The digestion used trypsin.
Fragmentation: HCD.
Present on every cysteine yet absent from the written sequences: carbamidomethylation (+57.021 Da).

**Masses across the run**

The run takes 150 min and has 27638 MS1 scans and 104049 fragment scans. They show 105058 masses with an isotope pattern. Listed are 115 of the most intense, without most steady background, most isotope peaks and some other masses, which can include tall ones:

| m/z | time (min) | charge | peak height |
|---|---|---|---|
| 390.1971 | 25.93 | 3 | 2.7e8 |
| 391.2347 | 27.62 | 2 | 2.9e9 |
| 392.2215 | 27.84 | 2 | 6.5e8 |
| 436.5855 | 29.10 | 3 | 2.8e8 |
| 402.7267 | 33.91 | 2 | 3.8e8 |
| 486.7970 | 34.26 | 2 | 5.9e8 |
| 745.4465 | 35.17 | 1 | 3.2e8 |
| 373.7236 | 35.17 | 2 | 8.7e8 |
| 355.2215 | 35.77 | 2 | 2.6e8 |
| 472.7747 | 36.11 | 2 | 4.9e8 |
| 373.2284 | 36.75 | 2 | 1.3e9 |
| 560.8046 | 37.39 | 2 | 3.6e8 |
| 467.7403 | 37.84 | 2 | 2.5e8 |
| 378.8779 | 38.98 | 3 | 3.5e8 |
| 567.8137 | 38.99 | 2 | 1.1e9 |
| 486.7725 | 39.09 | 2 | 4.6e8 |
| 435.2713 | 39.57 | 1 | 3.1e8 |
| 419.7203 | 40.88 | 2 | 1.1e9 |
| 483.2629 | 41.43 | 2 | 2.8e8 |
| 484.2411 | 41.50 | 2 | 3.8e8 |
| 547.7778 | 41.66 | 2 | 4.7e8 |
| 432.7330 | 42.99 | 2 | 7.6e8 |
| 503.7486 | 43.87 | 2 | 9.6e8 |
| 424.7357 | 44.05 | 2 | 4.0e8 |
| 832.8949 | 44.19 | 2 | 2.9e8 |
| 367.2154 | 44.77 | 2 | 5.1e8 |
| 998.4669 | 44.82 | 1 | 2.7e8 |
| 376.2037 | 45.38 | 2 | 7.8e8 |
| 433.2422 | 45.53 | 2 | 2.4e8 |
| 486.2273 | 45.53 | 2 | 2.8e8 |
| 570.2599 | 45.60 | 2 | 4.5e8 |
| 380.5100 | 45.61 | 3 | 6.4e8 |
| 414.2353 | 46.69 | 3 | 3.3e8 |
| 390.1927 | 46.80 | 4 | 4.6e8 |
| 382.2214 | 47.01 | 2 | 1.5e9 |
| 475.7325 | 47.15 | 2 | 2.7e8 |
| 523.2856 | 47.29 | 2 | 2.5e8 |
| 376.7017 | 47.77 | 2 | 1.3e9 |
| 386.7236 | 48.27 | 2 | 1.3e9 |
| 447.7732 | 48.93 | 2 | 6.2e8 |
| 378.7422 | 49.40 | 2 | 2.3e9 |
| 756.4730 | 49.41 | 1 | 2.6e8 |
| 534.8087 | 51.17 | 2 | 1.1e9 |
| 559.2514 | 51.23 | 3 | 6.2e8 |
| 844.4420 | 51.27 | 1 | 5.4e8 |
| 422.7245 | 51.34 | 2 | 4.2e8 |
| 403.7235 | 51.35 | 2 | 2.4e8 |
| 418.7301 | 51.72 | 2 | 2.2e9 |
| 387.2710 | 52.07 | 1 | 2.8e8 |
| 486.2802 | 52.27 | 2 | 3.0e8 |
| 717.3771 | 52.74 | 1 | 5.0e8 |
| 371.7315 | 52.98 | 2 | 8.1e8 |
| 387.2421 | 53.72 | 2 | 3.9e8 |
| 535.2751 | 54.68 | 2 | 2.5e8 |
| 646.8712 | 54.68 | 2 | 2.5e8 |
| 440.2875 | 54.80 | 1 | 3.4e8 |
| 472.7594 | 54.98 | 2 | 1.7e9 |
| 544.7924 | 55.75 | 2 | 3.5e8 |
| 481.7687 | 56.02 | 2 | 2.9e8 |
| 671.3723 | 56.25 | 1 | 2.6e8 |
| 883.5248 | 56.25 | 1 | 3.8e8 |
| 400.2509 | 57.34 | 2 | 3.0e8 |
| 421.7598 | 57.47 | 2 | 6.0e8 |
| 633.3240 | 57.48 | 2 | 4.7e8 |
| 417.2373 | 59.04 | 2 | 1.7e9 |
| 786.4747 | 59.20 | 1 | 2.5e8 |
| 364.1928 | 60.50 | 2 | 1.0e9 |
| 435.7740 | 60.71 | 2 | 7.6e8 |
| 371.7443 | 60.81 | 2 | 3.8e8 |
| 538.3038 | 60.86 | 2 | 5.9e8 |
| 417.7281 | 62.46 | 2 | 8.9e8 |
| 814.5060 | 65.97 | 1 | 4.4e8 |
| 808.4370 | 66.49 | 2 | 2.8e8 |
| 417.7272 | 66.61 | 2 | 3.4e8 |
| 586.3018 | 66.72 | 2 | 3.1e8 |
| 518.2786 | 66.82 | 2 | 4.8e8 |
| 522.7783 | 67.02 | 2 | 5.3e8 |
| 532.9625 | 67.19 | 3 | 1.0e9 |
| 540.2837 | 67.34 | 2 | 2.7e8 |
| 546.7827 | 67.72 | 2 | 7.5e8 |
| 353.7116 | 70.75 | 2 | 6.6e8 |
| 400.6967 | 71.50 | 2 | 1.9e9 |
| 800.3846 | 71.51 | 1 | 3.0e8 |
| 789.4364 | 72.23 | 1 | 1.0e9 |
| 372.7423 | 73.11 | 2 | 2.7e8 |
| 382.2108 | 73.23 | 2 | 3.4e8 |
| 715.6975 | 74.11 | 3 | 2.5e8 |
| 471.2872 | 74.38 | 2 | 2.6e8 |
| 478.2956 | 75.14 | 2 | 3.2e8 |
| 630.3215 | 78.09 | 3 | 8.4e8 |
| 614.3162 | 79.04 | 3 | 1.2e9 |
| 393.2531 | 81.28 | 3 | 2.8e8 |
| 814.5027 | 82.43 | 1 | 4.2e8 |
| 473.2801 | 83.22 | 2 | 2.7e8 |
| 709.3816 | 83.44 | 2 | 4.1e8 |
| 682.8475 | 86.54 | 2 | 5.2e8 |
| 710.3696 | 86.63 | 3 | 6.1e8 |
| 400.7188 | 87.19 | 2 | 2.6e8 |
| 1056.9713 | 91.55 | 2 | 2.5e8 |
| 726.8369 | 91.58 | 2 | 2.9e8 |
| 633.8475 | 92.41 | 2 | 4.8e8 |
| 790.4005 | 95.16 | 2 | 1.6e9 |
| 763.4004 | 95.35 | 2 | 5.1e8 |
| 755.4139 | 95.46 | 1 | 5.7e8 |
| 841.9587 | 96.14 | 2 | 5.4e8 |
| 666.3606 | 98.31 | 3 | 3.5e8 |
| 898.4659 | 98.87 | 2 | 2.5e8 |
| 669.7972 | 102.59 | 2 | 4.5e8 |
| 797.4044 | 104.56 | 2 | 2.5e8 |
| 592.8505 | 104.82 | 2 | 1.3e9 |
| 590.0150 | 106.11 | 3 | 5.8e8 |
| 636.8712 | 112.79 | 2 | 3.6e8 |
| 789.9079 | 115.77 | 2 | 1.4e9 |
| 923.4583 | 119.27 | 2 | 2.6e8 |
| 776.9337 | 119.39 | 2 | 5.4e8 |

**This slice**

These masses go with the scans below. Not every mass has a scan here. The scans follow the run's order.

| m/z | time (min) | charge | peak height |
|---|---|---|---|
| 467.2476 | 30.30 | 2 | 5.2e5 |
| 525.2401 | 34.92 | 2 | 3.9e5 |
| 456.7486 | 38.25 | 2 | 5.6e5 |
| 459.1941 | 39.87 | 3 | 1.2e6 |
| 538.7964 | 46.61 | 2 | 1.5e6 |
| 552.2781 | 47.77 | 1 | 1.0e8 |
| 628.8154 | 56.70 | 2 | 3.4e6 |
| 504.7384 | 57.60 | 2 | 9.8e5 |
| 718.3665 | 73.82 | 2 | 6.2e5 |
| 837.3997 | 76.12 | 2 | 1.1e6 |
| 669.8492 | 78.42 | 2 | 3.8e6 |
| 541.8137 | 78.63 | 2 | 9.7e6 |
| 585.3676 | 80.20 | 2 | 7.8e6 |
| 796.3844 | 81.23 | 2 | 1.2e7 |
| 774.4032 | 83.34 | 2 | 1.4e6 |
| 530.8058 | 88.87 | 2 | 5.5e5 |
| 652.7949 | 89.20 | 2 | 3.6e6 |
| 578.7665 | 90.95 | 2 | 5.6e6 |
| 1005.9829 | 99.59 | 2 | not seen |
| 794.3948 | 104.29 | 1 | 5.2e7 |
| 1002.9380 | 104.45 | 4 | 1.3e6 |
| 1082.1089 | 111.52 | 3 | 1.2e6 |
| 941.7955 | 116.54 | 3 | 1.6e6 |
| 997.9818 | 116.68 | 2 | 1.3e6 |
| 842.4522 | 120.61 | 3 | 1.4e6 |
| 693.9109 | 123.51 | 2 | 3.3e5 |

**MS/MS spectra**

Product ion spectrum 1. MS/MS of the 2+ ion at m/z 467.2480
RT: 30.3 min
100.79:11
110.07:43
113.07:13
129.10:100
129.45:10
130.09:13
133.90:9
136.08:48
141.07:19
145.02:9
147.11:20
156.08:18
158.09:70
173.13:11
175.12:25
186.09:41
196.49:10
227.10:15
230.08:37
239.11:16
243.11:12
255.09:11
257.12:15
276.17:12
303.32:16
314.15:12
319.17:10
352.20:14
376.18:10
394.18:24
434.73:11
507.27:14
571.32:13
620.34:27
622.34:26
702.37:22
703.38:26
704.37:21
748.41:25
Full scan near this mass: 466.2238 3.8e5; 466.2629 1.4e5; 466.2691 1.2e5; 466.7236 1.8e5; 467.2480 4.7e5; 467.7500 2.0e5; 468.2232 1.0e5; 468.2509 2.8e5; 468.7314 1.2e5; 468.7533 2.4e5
Assigned peaks: 156.08 is y1 +H, 257.12 is y2 +T, 394.18 is y3 +H, 507.27 is y4 +I, 748.41 is y7 +GAI, 186.09 is b2 +NA, 243.11 is b3 +G, 314.15 is b4 +A, 239.11 is y2-18, 158.09 is a2, 352.20 is int IHT, 110.07 is H immonium
Suggested sequence: NAGAIIHTH
Confidence in the match: 99%

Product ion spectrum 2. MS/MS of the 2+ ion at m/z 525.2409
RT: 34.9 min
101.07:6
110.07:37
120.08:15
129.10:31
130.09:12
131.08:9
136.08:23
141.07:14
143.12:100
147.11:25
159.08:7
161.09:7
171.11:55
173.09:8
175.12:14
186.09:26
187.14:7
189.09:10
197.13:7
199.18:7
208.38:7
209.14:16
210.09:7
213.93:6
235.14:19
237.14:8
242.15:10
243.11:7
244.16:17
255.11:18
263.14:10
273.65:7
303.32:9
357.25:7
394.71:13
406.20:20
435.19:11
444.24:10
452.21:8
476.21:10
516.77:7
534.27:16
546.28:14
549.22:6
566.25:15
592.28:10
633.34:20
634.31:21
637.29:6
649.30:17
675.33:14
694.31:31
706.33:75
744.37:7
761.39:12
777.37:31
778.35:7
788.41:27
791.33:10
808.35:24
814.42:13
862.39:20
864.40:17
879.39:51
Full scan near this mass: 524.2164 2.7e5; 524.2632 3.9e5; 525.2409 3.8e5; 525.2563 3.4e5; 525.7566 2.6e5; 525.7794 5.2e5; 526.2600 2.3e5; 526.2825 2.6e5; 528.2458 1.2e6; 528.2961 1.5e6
Assigned peaks: 175.12 is y1 +R, 406.20 is y4 +GSS, 592.28 is y5 +W, 649.30 is y6 +G, 706.33 is y7 +G, 777.37 is y8 +A, 864.40 is y9 +S, 186.09 is b3 +GGA, 255.11 is b4-18
Suggested sequence: GGASAGGWGSSR
Confidence in the match: 99%

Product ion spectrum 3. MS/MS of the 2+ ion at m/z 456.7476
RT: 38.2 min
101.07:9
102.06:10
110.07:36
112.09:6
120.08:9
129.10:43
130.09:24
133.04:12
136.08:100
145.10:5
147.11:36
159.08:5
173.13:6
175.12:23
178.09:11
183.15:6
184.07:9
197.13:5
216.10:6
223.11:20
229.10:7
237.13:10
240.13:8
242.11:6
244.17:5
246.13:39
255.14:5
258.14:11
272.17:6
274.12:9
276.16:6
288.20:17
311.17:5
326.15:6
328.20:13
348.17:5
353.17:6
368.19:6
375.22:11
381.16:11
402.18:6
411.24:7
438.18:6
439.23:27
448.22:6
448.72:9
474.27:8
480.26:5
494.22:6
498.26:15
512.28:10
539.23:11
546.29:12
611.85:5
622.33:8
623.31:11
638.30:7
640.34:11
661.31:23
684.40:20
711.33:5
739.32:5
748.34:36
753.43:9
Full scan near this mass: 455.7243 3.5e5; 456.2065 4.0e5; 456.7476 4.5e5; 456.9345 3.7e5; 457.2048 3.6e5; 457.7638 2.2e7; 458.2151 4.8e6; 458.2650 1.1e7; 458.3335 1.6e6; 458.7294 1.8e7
Assigned peaks: 175.12 is y1 +R, 272.17 is y2 +P, 474.27 is y4 +TT, 684.40 is y6 +PI, 229.10 is b2 +NN, 326.15 is b3 +P, 439.23 is b4 +I, 255.14 is y2-17, 623.31 is b6-18, 411.24 is a4, 112.09 is R-17 immonium
Suggested sequence: NNPITTPR
Confidence in the match: 60%

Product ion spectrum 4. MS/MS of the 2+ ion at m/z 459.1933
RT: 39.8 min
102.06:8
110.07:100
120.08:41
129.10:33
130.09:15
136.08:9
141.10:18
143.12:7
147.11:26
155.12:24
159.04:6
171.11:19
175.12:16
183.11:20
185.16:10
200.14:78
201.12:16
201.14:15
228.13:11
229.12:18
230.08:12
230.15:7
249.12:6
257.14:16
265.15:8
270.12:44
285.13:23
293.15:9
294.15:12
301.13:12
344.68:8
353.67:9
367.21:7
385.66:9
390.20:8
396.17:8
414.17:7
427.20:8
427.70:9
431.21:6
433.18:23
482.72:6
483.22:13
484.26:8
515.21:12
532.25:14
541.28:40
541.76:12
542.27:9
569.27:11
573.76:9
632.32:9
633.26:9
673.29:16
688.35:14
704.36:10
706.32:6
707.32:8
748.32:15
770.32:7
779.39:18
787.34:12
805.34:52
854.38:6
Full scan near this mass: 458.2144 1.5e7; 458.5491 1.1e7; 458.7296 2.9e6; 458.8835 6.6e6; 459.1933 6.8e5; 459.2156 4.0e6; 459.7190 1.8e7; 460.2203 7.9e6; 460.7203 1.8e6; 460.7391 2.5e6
Assigned peaks: none made
Suggested sequence: none found

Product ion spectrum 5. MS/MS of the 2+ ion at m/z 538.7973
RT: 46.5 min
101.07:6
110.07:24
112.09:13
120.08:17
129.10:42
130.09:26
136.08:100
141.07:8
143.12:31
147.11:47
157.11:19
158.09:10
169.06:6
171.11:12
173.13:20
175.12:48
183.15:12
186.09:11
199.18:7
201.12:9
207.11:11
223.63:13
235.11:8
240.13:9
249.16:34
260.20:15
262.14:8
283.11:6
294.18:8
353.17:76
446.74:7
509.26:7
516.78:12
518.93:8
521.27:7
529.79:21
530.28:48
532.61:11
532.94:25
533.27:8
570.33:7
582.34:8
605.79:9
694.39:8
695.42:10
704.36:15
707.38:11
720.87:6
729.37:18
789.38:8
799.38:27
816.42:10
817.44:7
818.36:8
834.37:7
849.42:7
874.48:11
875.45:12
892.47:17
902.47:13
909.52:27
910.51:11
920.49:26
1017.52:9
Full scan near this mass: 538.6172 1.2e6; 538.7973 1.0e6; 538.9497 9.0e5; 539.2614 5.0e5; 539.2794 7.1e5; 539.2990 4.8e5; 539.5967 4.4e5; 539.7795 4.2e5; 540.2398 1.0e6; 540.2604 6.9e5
Assigned peaks: 175.12 is y1 +R, 694.39 is y6, 920.49 is y8 +PE, 789.38 is b7, 902.47 is b8 +L, 157.11 is y1-18, 158.09 is y1-17, 874.48 is a8, 529.79 is prec-18^2, 530.28 is prec-17^2, 112.09 is R-17 immonium, 120.08 is F immonium
Suggested sequence: RPEFGTTLR
Confidence in the match: 70%

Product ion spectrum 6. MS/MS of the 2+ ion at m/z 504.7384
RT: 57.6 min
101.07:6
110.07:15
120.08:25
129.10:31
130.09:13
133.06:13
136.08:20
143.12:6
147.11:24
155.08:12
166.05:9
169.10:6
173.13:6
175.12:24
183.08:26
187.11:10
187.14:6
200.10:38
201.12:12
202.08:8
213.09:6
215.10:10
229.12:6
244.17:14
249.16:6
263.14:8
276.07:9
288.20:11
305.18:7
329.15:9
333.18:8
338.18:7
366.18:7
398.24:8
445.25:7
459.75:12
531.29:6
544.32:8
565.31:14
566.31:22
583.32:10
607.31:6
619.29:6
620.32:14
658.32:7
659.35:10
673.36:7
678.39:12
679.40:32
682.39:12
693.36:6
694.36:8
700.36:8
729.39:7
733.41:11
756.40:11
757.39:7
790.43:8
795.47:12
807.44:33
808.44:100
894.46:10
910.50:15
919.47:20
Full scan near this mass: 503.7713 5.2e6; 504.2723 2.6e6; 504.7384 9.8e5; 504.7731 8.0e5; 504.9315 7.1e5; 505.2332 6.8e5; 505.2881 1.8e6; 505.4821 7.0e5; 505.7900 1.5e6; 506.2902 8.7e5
Assigned peaks: 147.11 is y1 +K, 305.18 is y3 +TG, 733.41 is y7, 276.07 is b2 +DC, 129.10 is y1-18, 130.09 is y1-17, 187.11 is y2-17
Suggested sequence: DCLSLDTGK
Confidence in the match: 90%

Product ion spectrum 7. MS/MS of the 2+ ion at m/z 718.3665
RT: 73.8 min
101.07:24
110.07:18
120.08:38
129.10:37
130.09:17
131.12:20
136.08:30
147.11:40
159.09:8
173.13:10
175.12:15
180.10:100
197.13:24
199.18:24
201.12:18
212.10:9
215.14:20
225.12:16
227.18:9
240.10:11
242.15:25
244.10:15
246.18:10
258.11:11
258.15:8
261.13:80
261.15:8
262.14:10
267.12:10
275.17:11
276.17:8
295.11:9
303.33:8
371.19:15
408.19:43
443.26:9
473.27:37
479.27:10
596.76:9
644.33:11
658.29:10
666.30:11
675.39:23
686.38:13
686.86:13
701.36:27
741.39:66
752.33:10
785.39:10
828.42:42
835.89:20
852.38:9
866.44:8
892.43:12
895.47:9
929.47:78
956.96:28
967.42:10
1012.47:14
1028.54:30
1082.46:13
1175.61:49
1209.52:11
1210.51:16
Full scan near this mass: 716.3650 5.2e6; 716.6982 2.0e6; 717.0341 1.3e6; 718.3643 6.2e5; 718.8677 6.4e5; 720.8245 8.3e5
Assigned peaks: 147.11 is y1 +K, 275.17 is y3 +GA, 473.27 is y5 +PT, 644.33 is y7 +GN, 741.39 is y8 +P, 828.42 is y9 +S, 929.47 is y10 +T, 1028.54 is y11 +V, 1175.61 is y12 +F, 261.13 is b2 +LM(ox), 408.19 is b3 +F, 129.10 is y1-18, 130.09 is y1-17, 201.12 is y2-17, 258.15 is y3-17, 197.13 is b2-64, 212.10 is int NP, 295.11 is int M(ox)F, 120.08 is F immonium
Suggested sequence: LM(ox)FVTSPGNPTGAK
Confidence in the match: 99%

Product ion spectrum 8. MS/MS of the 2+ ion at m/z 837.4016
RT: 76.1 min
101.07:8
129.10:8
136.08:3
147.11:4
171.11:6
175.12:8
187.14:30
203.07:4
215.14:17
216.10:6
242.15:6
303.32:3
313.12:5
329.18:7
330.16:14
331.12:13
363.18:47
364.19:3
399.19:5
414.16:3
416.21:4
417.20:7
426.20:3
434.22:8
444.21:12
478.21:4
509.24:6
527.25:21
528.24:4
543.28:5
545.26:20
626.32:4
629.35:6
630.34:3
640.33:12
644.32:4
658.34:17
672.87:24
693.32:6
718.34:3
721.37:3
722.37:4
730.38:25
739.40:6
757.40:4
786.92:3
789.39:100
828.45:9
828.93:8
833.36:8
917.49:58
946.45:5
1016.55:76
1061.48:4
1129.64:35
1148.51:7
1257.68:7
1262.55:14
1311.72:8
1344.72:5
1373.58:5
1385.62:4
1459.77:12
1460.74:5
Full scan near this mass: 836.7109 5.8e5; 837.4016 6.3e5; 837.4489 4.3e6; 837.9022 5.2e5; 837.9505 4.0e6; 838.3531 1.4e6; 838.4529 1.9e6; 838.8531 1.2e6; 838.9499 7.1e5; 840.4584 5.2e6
Assigned peaks: 175.12 is y1 +R, 718.34 is y6, 833.36 is y7 +D, 946.45 is y8 +I, 1061.48 is y9 +D, 1148.51 is y10 +S, 1262.55 is y11 +N, 171.11 is b2 +VA, 1373.58 is y12-17, 101.07 is Q immonium
Suggested sequence: VALQNSDIDEDDALR
Confidence in the match: 90%

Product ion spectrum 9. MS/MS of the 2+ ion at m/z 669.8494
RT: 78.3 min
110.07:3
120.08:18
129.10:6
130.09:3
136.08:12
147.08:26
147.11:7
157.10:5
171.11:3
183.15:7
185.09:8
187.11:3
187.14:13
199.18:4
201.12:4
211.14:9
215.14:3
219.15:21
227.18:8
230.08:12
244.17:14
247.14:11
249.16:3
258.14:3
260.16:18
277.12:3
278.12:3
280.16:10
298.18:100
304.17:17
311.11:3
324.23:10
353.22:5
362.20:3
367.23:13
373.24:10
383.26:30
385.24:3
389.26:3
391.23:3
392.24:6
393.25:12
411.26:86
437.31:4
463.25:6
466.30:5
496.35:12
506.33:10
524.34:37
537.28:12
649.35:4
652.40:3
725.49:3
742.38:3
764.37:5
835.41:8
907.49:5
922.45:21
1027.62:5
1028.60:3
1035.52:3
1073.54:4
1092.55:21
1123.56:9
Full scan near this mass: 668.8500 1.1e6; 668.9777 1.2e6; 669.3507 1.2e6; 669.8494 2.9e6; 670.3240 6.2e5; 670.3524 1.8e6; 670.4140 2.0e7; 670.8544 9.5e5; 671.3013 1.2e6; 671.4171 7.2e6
Assigned peaks: 147.11 is y1 +K, 362.20 is y3 +SQ, 463.25 is y4 +T, 649.35 is y6 +SV, 764.37 is y7 +D, 835.41 is y8 +A, 922.45 is y9 +S, 1035.52 is y10 +L, 1092.55 is y11 +G, 247.14 is b2 +VF, 304.17 is b3 +G, 129.10 is y1-18, 130.09 is y1-17, 258.14 is y2-17, 219.15 is a2, 120.08 is F immonium
Suggested sequence: VFGLSADSVTSQK
Confidence in the match: 99%

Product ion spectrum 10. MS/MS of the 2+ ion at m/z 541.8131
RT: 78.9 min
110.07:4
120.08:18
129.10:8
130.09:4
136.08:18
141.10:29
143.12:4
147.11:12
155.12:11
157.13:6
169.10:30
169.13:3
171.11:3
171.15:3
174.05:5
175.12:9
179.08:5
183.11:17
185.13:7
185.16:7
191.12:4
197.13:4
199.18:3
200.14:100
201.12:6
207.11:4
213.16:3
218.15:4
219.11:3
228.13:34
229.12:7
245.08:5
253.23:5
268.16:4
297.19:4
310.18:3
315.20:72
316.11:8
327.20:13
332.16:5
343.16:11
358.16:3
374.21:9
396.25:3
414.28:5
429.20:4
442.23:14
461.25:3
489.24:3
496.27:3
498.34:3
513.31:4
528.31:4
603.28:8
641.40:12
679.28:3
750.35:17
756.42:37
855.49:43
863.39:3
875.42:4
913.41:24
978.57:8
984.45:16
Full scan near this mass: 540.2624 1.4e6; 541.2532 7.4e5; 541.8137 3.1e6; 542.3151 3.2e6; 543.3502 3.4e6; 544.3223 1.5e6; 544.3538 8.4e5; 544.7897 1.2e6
Assigned peaks: 147.11 is y1 +K, 218.15 is y2 +A, 315.20 is y3 +P, 528.31 is y5 +NV, 641.40 is y6 +L, 756.42 is y7 +D, 855.49 is y8 +V, 228.13 is b2 +NL, 327.20 is b3 +V, 442.23 is b4 +D, 129.10 is y1-18, 130.09 is y1-17, 201.12 is y2-17, 297.19 is y3-18, 310.18 is b3-17, 200.14 is a2, 141.10 is int PA-28, 169.10 is int PA, 169.13 is int VP-28, 185.16 is int LV-28, 197.13 is int VP, 213.16 is int LV, 229.12 is int DL, 268.16 is int VPA, 343.16 is int DLN
Suggested sequence: NLVDLNVPAK
Confidence in the match: 99%

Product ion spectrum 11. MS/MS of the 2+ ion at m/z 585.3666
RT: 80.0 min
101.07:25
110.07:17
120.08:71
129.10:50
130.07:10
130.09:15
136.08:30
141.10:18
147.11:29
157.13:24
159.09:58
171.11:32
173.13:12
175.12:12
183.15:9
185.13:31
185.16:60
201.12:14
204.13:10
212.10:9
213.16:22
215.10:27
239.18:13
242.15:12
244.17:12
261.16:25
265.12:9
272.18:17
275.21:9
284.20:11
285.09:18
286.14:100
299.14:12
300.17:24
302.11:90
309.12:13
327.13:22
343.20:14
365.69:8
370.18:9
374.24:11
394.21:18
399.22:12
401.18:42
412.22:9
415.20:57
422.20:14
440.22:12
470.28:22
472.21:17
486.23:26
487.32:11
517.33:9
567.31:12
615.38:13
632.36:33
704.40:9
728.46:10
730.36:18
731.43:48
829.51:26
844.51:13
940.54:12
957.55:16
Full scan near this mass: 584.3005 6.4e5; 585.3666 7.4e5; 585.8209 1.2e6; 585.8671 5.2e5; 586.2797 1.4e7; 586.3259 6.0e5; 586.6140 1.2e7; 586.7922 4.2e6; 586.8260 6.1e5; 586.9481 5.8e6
Assigned peaks: 147.11 is y1 +K, 261.16 is y2 +N, 374.24 is y3 +I, 487.32 is y4 +I, 615.38 is y5 +Q, 728.46 is y6 +L, 829.51 is y7 +T, 213.16 is b2 +VL, 129.10 is y1-18, 130.09 is y1-17, 940.54 is y8-17, 470.28 is y8-18^2, 185.16 is a2, 101.07 is Q immonium
Suggested sequence: VLQTLQIINK
Confidence in the match: 99%

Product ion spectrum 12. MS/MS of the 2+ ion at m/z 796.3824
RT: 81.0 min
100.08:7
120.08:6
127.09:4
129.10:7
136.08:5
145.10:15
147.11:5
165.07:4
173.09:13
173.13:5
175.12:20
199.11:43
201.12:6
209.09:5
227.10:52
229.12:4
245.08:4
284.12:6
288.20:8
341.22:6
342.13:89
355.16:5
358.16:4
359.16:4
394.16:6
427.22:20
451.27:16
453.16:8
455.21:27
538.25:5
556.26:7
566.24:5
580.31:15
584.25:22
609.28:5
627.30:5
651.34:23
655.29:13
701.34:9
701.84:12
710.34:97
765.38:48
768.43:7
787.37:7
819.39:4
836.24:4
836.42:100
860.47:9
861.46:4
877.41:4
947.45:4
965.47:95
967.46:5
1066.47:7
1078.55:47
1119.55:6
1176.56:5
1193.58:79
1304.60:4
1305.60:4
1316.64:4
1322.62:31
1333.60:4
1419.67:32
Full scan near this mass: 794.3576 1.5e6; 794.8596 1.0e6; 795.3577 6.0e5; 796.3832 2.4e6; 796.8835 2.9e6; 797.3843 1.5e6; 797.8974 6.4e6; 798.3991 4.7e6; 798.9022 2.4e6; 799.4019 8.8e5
Assigned peaks: 175.12 is y1 +R, 288.20 is y2 +I, 451.27 is y3 +Y, 580.31 is y4 +E, 651.34 is y5 +A, 765.38 is y6 +N, 836.42 is y7 +A, 965.47 is y8 +E, 1078.55 is y9 +L, 1193.58 is y10 +D, 1322.62 is y11 +E, 1419.67 is y12 +P, 710.34 is y12^2, 173.09 is b2 +AT, 627.30 is b6, 819.39 is y7-17, 947.45 is y8-18, 1176.56 is y10-17, 1304.60 is y11-18, 1305.60 is y11-17, 701.34 is y12-18^2, 609.28 is b6-18, 145.10 is a2, 787.37 is prec-18^2, 199.11 is int TP, 201.12 is int DL-28, 209.09 is int PE-18, 227.10 is int PE, 229.12 is int DL, 245.08 is int ED, 342.13 is int PED, 455.21 is int PEDL, 584.25 is int PEDLE, 655.29 is int PEDLEA, 136.08 is Y immonium, 701.84 is y12-18^2 iso1
Suggested sequence: ATPEDLEANAEYIR
Confidence in the match: 99%

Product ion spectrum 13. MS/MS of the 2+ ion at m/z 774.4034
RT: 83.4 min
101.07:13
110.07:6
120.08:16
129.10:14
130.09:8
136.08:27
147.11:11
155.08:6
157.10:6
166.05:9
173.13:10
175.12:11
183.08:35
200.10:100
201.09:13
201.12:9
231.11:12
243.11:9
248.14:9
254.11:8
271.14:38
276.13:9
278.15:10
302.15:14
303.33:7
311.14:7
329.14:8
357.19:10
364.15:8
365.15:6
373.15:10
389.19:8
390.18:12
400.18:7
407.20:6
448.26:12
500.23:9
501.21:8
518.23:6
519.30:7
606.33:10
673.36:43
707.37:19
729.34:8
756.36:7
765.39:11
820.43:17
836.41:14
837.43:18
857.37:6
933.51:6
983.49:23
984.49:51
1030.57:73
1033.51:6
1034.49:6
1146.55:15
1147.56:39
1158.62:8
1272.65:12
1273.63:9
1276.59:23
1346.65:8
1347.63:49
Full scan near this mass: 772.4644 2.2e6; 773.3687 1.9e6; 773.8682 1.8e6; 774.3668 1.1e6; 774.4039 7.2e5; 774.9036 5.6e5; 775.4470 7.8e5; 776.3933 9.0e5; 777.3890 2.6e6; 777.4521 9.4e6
Assigned peaks: 175.12 is y1 +R, 673.36 is y6, 820.43 is y7 +F, 933.51 is y8 +L, 1030.57 is y9 +P, 1158.62 is y10 +Q, 1272.65 is y11 +N, 276.13 is b2 +QF, 390.18 is b3 +N, 518.23 is b4 +Q, 1146.55 is b10, 373.15 is b3-17, 500.23 is b4-18, 501.21 is b4-17, 101.07 is a1, 248.14 is a2, 765.39 is prec-18^2, 120.08 is F immonium
Suggested sequence: QFNQPLFPSSQVR
Confidence in the match: 99%

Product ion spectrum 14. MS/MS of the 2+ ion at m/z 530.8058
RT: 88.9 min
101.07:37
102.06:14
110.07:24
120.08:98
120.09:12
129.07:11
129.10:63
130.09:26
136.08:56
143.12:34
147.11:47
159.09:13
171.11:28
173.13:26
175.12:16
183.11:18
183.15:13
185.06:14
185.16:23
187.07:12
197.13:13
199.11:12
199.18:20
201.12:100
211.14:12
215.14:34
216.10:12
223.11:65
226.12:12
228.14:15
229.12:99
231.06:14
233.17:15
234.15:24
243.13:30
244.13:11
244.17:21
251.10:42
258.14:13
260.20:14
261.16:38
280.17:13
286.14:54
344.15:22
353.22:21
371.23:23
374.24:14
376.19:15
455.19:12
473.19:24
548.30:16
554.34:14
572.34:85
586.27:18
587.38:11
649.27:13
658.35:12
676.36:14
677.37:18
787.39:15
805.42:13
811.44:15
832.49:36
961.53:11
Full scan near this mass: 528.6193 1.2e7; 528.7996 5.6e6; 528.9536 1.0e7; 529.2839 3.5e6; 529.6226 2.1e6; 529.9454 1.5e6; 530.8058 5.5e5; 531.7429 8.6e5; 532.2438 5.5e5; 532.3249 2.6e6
Assigned peaks: 147.11 is y1 +K, 261.16 is y2 +N, 374.24 is y3 +L, 572.34 is y5 +PT, 832.49 is y7 +FL, 961.53 is y8 +E, 229.12 is b2 +VE, 376.19 is b3 +F, 129.10 is y1-18, 130.09 is y1-17, 244.13 is y2-17, 554.34 is y5-18, 201.12 is a2, 102.06 is E immonium, 120.08 is F immonium
Suggested sequence: VEFLPTLNK
Confidence in the match: 99%

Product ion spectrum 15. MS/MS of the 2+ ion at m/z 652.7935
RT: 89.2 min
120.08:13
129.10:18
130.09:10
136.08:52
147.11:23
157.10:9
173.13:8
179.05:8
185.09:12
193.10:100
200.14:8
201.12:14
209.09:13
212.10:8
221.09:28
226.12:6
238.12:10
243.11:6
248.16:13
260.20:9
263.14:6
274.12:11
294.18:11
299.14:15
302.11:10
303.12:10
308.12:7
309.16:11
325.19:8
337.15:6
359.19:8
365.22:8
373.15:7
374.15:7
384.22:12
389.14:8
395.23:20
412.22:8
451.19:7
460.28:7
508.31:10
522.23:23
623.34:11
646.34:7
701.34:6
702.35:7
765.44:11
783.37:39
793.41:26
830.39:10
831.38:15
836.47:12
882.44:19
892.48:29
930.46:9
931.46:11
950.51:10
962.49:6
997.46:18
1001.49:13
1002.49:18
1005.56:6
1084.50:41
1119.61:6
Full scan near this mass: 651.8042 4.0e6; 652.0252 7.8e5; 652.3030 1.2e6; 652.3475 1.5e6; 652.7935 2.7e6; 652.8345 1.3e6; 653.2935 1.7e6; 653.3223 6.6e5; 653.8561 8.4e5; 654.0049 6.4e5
Assigned peaks: 147.11 is y1 +K, 248.16 is y2 +T, 395.23 is y3 +F, 508.31 is y4 +I, 623.34 is y5 +D, 783.37 is y6 +C, 882.44 is y7 +V, 997.46 is y8 +D, 1084.50 is y9 +S, 221.09 is b2 +GY, 308.12 is b3 +S, 129.10 is y1-18, 130.09 is y1-17, 193.10 is a2, 120.08 is F immonium, 136.08 is Y immonium
Suggested sequence: GYSDVCDIFTK
Confidence in the match: 99%
Looks chimeric with: SPNIVFADAELK [z=2] - 185.09 is b2, 260.20 is y2, 299.14 is b3, 412.22 is b4, 460.28 is y4, 646.34 is y6, 793.41 is y7, 892.48 is y8, 1005.56 is y9

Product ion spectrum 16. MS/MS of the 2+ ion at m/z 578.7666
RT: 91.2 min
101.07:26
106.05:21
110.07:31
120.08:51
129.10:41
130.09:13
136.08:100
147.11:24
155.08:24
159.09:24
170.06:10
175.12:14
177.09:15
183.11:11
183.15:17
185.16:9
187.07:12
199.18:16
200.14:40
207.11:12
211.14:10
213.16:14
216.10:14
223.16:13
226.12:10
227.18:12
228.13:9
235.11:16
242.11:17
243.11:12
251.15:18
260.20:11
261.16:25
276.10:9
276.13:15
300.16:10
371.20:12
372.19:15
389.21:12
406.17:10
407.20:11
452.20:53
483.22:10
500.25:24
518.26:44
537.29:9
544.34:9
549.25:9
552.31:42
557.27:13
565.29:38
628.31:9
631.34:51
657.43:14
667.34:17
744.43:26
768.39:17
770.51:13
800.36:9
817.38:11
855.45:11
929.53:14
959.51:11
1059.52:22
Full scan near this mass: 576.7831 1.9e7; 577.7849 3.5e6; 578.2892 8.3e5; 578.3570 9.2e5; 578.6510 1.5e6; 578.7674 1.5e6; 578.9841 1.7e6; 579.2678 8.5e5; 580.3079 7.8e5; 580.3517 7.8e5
Assigned peaks: 106.05 is y1 +S, 177.09 is y2 +A, 187.07 is b2 +EG, 300.16 is b3 +I, 817.38 is b8, 557.27 is b5-18, 628.31 is b6-18, 800.36 is b8-17, 101.07 is Q immonium, 120.08 is F immonium, 136.08 is Y immonium
Suggested sequence: EGIFQAGNYAS
Confidence in the match: 70%

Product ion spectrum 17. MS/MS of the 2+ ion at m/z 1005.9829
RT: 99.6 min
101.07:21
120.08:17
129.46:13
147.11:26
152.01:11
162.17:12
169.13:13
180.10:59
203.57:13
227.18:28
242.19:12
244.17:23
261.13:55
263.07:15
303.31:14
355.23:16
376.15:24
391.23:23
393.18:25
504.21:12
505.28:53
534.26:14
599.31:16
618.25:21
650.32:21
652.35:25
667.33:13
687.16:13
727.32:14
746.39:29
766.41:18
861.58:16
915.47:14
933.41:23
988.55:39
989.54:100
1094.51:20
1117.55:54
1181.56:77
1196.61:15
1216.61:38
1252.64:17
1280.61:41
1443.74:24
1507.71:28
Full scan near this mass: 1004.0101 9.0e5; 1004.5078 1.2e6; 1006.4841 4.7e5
Assigned peaks: 147.11 is y1 +K, 391.23 is y3 +MI, 505.28 is y4 +N, 1094.51 is y9, 1181.56 is y10 +S, 1280.61 is y11 +V, 261.13 is b2 +IM(ox), 376.15 is b3 +D, 504.21 is b4 +Q, 618.25 is b6 +GG, 1117.55 is y10-64, 667.33 is b7-64, 766.41 is b8-64, 101.07 is Q immonium
Suggested sequence: IM(ox)DQGGLVSDDIM(ox)VNMIK
Confidence in the match: 99%

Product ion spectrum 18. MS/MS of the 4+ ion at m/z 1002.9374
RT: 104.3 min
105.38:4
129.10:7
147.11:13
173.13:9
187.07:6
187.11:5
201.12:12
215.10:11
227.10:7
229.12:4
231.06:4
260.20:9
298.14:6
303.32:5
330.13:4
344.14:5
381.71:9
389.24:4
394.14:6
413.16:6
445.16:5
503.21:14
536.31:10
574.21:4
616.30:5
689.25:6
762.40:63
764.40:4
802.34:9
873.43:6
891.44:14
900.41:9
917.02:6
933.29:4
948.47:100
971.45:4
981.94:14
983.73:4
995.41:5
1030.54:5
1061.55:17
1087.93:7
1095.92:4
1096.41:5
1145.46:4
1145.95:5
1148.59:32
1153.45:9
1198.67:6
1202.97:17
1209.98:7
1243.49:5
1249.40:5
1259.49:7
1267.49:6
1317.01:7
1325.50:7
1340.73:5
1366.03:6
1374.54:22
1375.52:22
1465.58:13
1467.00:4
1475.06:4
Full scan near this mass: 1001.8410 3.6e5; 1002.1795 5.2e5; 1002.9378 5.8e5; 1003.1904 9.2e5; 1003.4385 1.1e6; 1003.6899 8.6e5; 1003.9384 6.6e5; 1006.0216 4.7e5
Assigned peaks: 147.11 is y1 +K, 260.20 is y2 +I, 389.24 is y3 +E, 536.31 is y4 +F, 762.40 is y6 +PE, 381.71 is y6^2, 891.44 is y7 +E, 948.47 is y8 +G, 1061.55 is y9 +L, 1148.59 is y10 +S, 215.10 is b2 +VD, 330.13 is b3 +D, 445.16 is b4 +D, 574.21 is b5 +E, 933.29 is b8 +DED, 1249.40 is b11 +NSD, 689.25 is b12^2 +K, 995.41 is b17^2, 1087.93 is b19^2 +AN, 1145.46 is b20^2 +D, 1202.97 is b21^2 +D, 1317.01 is b23^2 +ID, 1374.54 is b24^2 +D, 129.10 is y1-18, 873.43 is y7-18, 1366.03 is b24-17^2, 1465.58 is b26-18^2, 187.11 is a2, 173.13 is int LS-28, 187.07 is int GE, 201.12 is int LS, 227.10 is int EP, 229.12 is int DI, 231.06 is int DD, 344.14 is int DDI, 413.16 is int GEPE, 503.21 is int EPEF, 616.30 is int PEFEI
Suggested sequence: VDDDEDEDNSDKKPCQVANDDIDDLSLGEPEFEIK
Confidence in the match: 99%

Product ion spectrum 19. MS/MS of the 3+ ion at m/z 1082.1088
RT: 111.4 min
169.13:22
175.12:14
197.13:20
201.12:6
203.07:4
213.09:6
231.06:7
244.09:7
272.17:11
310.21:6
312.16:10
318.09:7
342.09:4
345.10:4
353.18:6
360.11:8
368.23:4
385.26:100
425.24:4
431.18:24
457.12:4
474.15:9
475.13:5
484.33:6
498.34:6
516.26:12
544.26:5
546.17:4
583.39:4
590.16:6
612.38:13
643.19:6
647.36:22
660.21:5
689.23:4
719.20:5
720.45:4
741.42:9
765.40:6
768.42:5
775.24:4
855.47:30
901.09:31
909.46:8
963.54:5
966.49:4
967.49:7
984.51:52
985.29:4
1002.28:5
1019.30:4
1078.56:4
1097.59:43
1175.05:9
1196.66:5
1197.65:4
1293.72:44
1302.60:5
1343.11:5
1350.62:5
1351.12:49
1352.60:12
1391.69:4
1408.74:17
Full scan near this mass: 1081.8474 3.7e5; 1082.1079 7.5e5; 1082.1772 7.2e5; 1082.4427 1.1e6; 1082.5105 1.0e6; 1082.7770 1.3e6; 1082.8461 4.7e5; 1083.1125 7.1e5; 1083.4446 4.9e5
Assigned peaks: 175.12 is y1 +R, 385.26 is y3 +PL, 498.34 is y4 +I, 612.38 is y5 +N, 741.42 is y6 +E, 855.47 is y7 +N, 984.51 is y8 +E, 1097.59 is y9 +I, 1196.66 is y10 +V, 1293.72 is y11 +P, 647.36 is y11^2, 1408.74 is y12 +D, 231.06 is b2 +DD, 345.10 is b3 +N, 474.15 is b4 +E, 660.21 is b6 +GE, 775.24 is b7 +D, 1019.30 is b9 +DE, 368.23 is y3-17, 966.49 is y8-18, 967.49 is y8-17, 457.12 is b4-17, 643.19 is b6-17, 1002.28 is b9-17, 203.07 is a2, 169.13 is int PV-28, 197.13 is int PV, 213.09 is int DP, 244.09 is int NE, 310.21 is int PVI, 312.16 is int VDP, 342.09 is int EDD-18, 360.11 is int EDD, 425.24 is int DPVI, 475.13 is int DDED
Suggested sequence: DDNEGEDDEEDDEDDVDPVIENENIPLR
Confidence in the match: 99%

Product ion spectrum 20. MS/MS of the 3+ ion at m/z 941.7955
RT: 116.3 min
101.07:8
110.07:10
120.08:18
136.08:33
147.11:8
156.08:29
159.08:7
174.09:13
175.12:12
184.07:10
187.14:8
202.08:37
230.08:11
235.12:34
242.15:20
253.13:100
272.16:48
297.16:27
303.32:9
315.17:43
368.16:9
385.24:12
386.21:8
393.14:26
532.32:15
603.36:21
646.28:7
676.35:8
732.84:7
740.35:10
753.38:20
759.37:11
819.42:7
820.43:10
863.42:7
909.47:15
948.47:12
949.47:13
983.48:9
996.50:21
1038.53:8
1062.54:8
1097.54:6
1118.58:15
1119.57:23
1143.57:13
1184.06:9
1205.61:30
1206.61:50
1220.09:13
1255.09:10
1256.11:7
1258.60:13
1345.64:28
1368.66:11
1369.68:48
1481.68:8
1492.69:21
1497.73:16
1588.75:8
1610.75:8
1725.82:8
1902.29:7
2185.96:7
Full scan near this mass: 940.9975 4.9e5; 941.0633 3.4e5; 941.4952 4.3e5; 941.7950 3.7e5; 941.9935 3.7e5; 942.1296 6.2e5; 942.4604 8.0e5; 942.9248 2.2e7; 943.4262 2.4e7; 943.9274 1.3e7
Assigned peaks: 156.08 is y1 +H, 253.13 is y2 +P, 368.16 is y3 +D, 983.48 is y8, 1588.75 is y14, 1725.82 is y15 +H, 863.42 is y15^2, 1062.54 is y19^2, 1184.06 is y22^2 +GAD, 1255.09 is y24^2 +AA, 202.08 is b2 +NS, 315.17 is b3 +I, 386.21 is b4 +A, 235.12 is y2-18, 184.07 is b2-18, 297.16 is b3-18, 1220.09 is b24-17^2, 174.09 is a2, 272.16 is int SIA, 101.07 is Q immonium, 110.07 is H immonium, 120.08 is F immonium, 136.08 is Y immonium
Suggested sequence: NSIAAGADGVEIHSANGYLLNQFLDPH
Confidence in the match: 90%

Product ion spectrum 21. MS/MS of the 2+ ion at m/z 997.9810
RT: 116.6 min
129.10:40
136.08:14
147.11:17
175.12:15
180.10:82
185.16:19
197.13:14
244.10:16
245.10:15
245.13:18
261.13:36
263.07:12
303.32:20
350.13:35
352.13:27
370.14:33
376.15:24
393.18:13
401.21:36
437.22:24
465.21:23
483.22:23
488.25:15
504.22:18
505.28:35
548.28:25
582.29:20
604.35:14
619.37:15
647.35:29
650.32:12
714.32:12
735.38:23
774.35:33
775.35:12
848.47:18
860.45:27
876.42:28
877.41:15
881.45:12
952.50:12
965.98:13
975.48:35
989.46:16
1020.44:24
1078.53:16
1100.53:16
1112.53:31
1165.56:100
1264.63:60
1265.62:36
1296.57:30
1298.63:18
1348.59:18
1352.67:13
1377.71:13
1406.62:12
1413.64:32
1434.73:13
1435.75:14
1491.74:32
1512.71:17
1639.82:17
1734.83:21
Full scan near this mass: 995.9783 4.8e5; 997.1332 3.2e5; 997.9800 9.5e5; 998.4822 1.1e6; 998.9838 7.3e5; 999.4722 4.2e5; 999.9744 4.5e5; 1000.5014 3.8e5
Against scan 17, this peptide measures about 16.00 Da lighter. Recurring here: that scan's b2, b3, y1 and y4. Moved by the same mass: that scan's y9 to 1078.53, y10 to 1165.56, y11 to 1264.63.
Assigned peaks: 147.11 is y1 +K, 505.28 is y4 +NMI, 604.35 is y5 +V, 735.38 is y6 +M, 848.47 is y7 +I, 1078.53 is y9 +DD, 1165.56 is y10 +S, 1264.63 is y11 +V, 1377.71 is y12 +L, 1434.73 is y13 +G, 1491.74 is y14 +G, 1734.83 is y16 +DQ, 261.13 is b2 +IM(ox), 376.15 is b3 +D, 129.10 is y1-18, 488.25 is y4-17, 197.13 is b2-64, 965.98 is prec-64^2, 989.46 is prec-17^2, 1435.75 is y13 iso1
Suggested sequence: IM(ox)DQGGLVSDDIMVNMIK
Confidence in the match: 99%

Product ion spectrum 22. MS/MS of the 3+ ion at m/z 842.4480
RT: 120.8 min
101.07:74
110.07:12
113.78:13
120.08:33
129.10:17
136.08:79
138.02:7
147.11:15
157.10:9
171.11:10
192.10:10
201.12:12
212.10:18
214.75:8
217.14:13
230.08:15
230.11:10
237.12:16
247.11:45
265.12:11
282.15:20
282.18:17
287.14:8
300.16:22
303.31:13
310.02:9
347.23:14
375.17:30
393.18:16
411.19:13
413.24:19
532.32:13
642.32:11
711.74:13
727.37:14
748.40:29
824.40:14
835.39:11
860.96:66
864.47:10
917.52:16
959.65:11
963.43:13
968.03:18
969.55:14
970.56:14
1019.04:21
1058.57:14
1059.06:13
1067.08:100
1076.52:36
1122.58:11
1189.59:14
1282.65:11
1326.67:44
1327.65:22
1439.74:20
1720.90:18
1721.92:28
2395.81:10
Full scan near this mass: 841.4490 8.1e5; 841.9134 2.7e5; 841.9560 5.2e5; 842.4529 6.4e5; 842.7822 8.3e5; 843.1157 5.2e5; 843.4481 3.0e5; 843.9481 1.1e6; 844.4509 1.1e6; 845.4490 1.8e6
Assigned peaks: 147.11 is y1 +K, 347.23 is y3 +SL, 835.39 is y8, 963.43 is y9 +Q, 1076.52 is y10 +L, 1189.59 is y11 +I, 1326.67 is y12 +H, 1439.74 is y13 +I, 1720.90 is y16 +PAL, 860.96 is y16^2, 917.52 is y17^2 +L, 968.03 is y18^2 +T, 1067.08 is y20^2 +PT, 265.12 is b2 +YT, 393.18 is b3 +Q, 129.10 is y1-18, 1058.57 is y20-17^2, 1122.58 is y21-17^2, 247.11 is b2-18, 375.17 is b3-18, 237.12 is a2, 201.12 is int SL, 212.10 is int TQ-18, 230.11 is int TQ, 282.15 is int PTT-18, 282.18 is int LPA, 300.16 is int PTT, 413.24 is int PTTL, 532.32 is int PALIH, 101.07 is Q immonium, 110.07 is H immonium, 136.08 is Y immonium
Suggested sequence: YTQPTTLPALIHILQNGSDDSLK
Confidence in the match: 99%

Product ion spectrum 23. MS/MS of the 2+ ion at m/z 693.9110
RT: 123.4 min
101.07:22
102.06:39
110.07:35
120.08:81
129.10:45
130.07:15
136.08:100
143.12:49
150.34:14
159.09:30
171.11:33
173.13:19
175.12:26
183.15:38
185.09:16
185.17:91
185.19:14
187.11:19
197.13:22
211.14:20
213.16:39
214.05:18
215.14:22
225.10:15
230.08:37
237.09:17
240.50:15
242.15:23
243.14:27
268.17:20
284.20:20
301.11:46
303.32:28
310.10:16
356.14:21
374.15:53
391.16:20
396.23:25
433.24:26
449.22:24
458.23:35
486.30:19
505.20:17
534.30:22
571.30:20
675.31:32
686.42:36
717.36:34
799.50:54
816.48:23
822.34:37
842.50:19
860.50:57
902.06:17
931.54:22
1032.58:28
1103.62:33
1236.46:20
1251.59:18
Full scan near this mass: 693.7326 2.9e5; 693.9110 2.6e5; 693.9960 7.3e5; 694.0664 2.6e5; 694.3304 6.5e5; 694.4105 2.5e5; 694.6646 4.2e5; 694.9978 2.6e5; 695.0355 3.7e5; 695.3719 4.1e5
Assigned peaks: 860.50 is y7, 931.54 is y8 +A, 1032.58 is y9 +T, 1103.62 is y10 +A, 171.11 is b2 +LG, 284.20 is b3 +I, 129.10 is y1-18, 143.12 is a2, 120.08 is F immonium, 159.09 is W immonium
Suggested sequence: LGIATAPVLFAWK
Confidence in the match: 85%

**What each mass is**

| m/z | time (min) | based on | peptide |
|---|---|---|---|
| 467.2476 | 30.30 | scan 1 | NAGAIIHTH |
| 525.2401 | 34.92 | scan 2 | GGASAGGWGSSR |
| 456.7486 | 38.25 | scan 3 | NNPITTPR (uncertain) |
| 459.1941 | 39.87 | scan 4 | unlabelled |
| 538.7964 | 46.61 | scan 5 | RPEFGTTLR (uncertain) |
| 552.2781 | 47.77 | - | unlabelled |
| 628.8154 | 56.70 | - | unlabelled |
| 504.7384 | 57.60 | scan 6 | DCLSLDTGK |
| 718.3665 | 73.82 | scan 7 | LM(ox)FVTSPGNPTGAK |
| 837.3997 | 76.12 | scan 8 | VALQNSDIDEDDALR |
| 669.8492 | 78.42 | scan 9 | VFGLSADSVTSQK |
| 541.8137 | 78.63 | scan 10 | NLVDLNVPAK |
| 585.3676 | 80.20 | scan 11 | VLQTLQIINK |
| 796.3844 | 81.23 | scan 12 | ATPEDLEANAEYIR |
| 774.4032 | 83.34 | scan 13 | QFNQPLFPSSQVR |
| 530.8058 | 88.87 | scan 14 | VEFLPTLNK |
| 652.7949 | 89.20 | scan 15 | GYSDVCDIFTK |
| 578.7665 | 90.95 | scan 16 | EGIFQAGNYAS (uncertain) |
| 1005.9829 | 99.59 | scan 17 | IM(ox)DQGGLVSDDIM(ox)VNMIK |
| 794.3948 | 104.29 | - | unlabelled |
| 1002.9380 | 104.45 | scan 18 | VDDDEDEDNSDKKPCQVANDDIDDLSLGEPEFEIK |
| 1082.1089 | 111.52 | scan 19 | DDNEGEDDEEDDEDDVDPVIENENIPLR |
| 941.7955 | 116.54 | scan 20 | NSIAAGADGVEIHSANGYLLNQFLDPH |
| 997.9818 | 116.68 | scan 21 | IM(ox)DQGGLVSDDIMVNMIK |
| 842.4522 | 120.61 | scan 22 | YTQPTTLPALIHILQNGSDDSLK |
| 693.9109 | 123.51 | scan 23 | LGIATAPVLFAWK |